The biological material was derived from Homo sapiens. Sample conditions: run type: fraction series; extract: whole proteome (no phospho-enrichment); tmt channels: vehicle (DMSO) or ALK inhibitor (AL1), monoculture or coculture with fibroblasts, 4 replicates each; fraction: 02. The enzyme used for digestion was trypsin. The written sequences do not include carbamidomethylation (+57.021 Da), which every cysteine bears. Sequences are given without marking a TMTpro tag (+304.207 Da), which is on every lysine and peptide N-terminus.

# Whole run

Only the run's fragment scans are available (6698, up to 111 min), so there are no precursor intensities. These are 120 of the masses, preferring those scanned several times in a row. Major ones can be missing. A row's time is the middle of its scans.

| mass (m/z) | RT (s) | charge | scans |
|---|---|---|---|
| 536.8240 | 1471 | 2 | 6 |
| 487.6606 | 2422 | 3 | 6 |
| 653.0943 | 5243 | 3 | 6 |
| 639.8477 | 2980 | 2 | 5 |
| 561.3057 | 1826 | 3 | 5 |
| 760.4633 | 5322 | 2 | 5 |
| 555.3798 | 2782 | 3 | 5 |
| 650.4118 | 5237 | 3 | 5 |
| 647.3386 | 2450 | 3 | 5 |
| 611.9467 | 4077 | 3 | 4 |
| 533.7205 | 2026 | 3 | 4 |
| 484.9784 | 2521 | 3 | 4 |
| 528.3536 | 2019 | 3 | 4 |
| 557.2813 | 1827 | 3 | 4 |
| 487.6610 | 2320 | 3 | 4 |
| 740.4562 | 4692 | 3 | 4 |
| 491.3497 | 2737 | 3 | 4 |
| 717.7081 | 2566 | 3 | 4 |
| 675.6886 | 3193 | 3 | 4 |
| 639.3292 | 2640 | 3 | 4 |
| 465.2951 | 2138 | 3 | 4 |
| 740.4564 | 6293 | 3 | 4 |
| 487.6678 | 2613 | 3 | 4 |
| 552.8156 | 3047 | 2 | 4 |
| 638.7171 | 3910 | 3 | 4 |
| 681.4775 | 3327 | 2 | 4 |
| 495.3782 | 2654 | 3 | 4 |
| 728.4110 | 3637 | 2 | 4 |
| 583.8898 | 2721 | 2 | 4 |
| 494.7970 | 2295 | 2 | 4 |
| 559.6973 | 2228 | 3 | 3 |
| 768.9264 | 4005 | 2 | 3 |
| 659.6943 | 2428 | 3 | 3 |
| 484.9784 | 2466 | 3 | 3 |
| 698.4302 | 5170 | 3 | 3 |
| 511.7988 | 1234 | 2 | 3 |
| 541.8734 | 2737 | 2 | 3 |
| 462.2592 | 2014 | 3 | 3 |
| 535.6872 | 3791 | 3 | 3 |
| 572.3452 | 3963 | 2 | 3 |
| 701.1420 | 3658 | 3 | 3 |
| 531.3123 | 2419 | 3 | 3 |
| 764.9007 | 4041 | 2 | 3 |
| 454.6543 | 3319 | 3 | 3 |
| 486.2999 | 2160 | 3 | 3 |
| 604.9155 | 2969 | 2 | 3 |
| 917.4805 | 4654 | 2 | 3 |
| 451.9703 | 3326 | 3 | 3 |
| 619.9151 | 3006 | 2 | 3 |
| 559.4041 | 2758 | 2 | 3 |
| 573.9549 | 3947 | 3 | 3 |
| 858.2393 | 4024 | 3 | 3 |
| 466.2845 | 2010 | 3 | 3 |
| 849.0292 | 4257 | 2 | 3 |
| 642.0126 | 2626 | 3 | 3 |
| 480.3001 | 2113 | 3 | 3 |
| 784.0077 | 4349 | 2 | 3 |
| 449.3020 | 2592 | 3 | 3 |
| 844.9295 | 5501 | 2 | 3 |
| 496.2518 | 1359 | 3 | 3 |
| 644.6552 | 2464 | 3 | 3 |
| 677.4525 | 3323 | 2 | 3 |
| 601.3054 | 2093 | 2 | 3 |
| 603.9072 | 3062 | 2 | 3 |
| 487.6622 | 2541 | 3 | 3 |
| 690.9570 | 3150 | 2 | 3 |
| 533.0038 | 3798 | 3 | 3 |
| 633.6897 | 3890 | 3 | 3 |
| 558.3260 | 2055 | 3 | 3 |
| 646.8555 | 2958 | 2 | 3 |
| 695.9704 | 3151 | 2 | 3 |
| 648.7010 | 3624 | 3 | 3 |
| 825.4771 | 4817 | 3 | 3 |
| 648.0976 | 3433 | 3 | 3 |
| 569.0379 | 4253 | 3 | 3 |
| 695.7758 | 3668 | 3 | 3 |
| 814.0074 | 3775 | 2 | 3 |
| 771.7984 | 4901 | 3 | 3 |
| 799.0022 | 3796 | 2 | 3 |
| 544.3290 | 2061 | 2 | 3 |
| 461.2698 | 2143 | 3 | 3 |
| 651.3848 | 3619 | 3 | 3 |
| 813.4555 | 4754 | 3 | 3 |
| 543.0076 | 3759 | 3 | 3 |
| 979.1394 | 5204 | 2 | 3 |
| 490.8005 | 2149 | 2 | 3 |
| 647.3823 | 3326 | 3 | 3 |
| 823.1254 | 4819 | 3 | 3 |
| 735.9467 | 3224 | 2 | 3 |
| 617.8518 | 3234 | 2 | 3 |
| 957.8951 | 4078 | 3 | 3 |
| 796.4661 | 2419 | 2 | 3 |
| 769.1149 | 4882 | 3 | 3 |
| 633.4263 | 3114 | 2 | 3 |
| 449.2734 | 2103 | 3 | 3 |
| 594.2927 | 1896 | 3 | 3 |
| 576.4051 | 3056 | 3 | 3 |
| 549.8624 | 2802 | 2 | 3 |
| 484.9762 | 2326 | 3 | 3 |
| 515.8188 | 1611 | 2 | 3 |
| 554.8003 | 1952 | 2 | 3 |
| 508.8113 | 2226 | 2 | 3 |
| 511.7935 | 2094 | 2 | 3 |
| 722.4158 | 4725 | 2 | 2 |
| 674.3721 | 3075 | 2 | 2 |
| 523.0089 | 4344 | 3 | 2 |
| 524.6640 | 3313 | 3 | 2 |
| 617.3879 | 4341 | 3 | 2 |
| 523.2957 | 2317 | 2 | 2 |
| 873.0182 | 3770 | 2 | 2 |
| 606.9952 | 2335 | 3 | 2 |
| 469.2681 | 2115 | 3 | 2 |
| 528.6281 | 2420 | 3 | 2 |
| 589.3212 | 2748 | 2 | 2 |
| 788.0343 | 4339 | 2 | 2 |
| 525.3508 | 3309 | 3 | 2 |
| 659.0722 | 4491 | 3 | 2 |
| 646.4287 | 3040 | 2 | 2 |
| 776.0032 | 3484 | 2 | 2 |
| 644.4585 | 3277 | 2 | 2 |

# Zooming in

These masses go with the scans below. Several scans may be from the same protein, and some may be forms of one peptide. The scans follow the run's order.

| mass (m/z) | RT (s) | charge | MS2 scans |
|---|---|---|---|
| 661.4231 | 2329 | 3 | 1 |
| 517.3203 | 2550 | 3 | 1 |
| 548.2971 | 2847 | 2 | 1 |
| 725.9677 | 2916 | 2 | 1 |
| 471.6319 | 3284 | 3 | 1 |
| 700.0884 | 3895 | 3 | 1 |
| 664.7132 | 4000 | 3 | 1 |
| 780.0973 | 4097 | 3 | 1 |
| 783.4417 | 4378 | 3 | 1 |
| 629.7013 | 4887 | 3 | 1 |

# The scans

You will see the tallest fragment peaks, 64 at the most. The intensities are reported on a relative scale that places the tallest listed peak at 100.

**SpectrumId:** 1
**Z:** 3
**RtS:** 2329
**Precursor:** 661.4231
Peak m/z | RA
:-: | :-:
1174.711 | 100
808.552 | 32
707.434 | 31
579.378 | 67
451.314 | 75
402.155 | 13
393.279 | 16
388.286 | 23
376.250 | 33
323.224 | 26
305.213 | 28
Ions assigned:
* 451.314 = y1 +K
* 579.378 = y2 +Q
* 707.434 = y3 +Q
* 1174.711 = y8
* 376.250 = b1 +A
* 808.552 = b2 +K
* 305.213 = cleaved tag
Best candidate: AKPLGTVQQK
ID confidence: 99%

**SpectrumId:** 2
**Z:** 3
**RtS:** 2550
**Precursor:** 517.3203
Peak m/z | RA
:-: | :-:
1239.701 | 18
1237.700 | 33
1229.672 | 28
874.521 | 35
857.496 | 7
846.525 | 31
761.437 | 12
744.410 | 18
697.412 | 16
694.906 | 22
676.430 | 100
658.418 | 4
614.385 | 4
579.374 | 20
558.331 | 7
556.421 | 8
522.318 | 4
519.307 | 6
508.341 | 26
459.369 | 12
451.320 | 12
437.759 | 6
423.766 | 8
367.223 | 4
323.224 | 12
Ions assigned:
* 451.320 = y1 +K
* 508.341 = y2 +G
* 579.374 = y3 +A
* 676.430 = y4 +P
* 761.437 = b3 +RNW
* 874.521 = b4 +I
* 437.759 = b4(2+)
* 658.418 = y4-H2O
* 558.331 = b2-NH3
* 744.410 = b3-NH3
* 857.496 = b4-NH3
* 846.525 = a4
Best candidate: RNWIPAGK
ID confidence: 99%

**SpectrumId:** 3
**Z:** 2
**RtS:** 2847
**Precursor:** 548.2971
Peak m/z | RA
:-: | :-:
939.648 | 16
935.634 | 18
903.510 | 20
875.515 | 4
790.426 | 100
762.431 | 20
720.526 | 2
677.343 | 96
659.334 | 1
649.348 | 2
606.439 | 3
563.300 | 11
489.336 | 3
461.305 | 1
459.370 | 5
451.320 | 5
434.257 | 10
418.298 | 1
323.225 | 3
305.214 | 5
Ions assigned:
* 434.257 = b1 +E
* 563.300 = b2 +E
* 677.343 = b3 +N
* 790.426 = b4 +L
* 903.510 = b5 +I
* 659.334 = b3-H2O
* 649.348 = a3
* 762.431 = a4
* 875.515 = a5
* 305.214 = cleaved tag
Best candidate: EENLISS
ID confidence: 30%
Other contenders: EENLLSS 30%; EENILSS 30%

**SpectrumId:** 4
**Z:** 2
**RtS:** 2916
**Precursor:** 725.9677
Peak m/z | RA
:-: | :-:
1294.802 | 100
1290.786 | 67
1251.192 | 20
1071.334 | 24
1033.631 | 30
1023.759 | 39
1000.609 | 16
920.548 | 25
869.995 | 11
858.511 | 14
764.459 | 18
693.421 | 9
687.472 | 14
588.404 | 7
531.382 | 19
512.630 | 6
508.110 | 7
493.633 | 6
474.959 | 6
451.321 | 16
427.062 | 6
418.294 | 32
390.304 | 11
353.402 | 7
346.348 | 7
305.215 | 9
Ions assigned:
* 451.321 = y1 +K
* 693.421 = y3 +NQ
* 764.459 = y4 +A
* 920.548 = y6 +GV
* 1033.631 = y7 +I
* 418.294 = b1 +L
* 531.382 = b2 +I
* 588.404 = b3 +G
* 687.472 = b4 +V
* 1000.609 = b7 +ANQ
* 390.304 = a1
* 305.215 = cleaved tag
Best candidate: LIGVANQK
ID confidence: 99%

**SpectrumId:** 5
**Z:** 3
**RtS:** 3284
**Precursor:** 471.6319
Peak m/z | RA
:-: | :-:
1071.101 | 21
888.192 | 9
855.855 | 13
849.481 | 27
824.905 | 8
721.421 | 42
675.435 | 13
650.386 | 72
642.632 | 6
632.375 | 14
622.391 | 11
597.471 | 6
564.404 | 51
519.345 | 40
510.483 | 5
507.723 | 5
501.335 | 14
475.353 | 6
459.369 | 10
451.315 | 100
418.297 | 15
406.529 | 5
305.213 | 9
Ions assigned:
* 451.315 = y1 +K
* 564.404 = y2 +L
* 418.297 = b1 +L
* 519.345 = b2 +T
* 650.386 = b3 +M
* 721.421 = b4 +A
* 849.481 = b5 +Q
* 675.435 = y3-NH3
* 501.335 = b2-H2O
* 632.375 = b3-H2O
* 622.391 = a3
* 305.213 = cleaved tag
Best candidate: LTMAQLK
ID confidence: 99%

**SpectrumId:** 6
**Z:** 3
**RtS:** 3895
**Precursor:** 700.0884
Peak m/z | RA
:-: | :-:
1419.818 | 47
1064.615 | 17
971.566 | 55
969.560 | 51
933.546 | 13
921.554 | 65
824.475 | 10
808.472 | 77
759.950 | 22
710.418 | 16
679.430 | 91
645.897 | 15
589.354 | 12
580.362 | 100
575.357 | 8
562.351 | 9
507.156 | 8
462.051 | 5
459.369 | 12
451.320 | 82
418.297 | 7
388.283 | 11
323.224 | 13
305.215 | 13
Ions assigned:
* 451.320 = y1 +K
* 580.362 = y2 +E
* 679.430 = y3 +V
* 808.472 = y4 +E
* 921.554 = y5 +L
* 1064.615 = b6
* 589.354 = b7(2+) +I
* 645.897 = b8(2+) +L
* 1419.818 = b9 +E
* 710.418 = b9(2+)
* 759.950 = b10(2+) +V
* 824.475 = b11(2+) +E
* 562.351 = y2-H2O
* 933.546 = b5-NH3
* 305.215 = cleaved tag
Best candidate: FRTLQNILEVEK
ID confidence: 98%

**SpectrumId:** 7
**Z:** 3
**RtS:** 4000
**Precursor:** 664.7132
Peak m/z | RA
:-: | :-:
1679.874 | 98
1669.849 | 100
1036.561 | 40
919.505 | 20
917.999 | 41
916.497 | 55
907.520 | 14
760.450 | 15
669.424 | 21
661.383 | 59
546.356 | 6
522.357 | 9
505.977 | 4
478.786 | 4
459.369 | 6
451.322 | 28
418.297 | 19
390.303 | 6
Ions assigned:
* 451.322 = y1 +K
* 522.357 = y2 +A
* 669.424 = y3 +F
* 478.786 = y5(2+) +MR
* 418.297 = b1 +L
* 546.356 = b2 +Q
* 661.383 = b3 +D
* 760.450 = b4 +V
* 907.520 = b5 +F
* 1036.561 = b6 +E
* 390.303 = a1
Best candidate: LQDVFEMRFAK
ID confidence: 99%

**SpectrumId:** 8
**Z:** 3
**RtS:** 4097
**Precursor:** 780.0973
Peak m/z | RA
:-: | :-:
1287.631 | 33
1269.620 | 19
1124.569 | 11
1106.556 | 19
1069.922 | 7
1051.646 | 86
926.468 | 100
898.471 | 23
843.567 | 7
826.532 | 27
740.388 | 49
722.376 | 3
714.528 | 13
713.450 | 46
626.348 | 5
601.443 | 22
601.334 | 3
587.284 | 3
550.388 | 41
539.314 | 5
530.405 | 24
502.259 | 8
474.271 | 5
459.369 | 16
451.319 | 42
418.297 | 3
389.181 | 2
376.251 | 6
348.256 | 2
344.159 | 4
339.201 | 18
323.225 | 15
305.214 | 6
Ions assigned:
* 451.319 = y1 +K
* 550.388 = y2 +V
* 713.450 = y3 +Y
* 826.532 = y4 +L
* 1051.646 = y6 +PQ
* 376.251 = b1 +A
* 539.314 = b2 +Y
* 626.348 = b3 +S
* 740.388 = b4 +N
* 926.468 = b5 +W
* 1124.569 = b7 +PT
* 1287.631 = b8 +Y
* 722.376 = b4-H2O
* 1106.556 = b7-H2O
* 1269.620 = b8-H2O
* 348.256 = a1
* 898.471 = a5
* 339.201 = internal PQL
* 389.181 = internal YPQ
* 587.284 = internal PTYPQ
* 601.334 = internal PQLYV
* 305.214 = cleaved tag
Best candidate: AYSNWPTYPQLYVK
ID confidence: 99%

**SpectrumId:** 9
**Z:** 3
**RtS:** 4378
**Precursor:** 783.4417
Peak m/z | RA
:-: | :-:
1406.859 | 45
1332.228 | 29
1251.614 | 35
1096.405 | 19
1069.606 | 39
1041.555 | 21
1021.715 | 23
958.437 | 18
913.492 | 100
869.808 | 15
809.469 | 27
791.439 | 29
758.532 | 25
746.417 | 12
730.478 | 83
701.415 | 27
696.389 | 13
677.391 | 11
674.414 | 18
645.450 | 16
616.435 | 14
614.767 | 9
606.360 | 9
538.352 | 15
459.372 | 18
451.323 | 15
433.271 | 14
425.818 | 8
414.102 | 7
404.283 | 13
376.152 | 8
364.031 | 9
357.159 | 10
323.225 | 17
Ions assigned:
* 451.323 = y1 +K
* 538.352 = y2 +S
* 701.415 = y3 +Y
* 913.492 = y5 +PD
* 1041.555 = y7 +GA
* 404.283 = b1 +V
* 616.435 = b3 +VI
* 730.478 = b4 +N
* 376.152 = internal PDY
Best candidate: VVINPYFGLGAPDYSK
ID confidence: 99%

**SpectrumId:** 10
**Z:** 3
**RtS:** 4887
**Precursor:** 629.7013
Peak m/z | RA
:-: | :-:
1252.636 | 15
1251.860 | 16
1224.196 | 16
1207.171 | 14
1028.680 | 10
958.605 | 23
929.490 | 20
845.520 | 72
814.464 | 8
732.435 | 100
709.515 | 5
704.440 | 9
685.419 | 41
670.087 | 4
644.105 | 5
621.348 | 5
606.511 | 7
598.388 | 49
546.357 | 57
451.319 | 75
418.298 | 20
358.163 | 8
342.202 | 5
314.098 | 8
Ions assigned:
* 451.319 = y1 +K
* 598.388 = y2 +F
* 685.419 = y3 +S
* 814.464 = y4 +E
* 929.490 = y5 +D
* 418.298 = b1 +L
* 546.357 = b2 +Q
* 732.435 = b3 +W
* 845.520 = b4 +L
* 958.605 = b5 +L
* 704.440 = a3
* 342.202 = internal LLD
* 358.163 = internal LDE
Best candidate: LQWLLDESFK
ID confidence: 99%

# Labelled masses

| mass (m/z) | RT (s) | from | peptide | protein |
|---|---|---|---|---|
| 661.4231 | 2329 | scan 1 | AKPLGTVQQK | HEATR1 |
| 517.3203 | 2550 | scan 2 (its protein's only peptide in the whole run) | RNWIPAGK | HOMER3 (rests on one peptide) |
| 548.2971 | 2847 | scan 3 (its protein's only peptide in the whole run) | EENLISS (I or L uncertain) | EIF4ENIF1 (or a close relative) (rests on one peptide) |
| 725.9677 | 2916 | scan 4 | LIGVANQK | HEATR1 |
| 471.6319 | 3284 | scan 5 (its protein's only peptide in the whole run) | LTMAQLK | SRP72 (rests on one peptide) |
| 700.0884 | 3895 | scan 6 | FRTLQNILEVEK | GLTP |
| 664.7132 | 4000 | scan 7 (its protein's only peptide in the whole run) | LQDVFEMRFAK | BRD4 (or a close relative) (rests on one peptide) |
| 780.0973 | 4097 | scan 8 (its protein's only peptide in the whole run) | AYSNWPTYPQLYVK | GLRX3 (rests on one peptide) |
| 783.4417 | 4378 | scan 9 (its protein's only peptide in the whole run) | VVINPYFGLGAPDYSK | KRIT1 (rests on one peptide) |
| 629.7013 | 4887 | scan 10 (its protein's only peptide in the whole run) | LQWLLDESFK | ERAP1 (rests on one peptide) |

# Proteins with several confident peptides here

- Scans 1 and 4: 2 peptides of HEAT repeat-containing protein 1 (HEATR1, Q9H583). These scans cover residues 656-663 and 1171-1180 of its 2144 residues.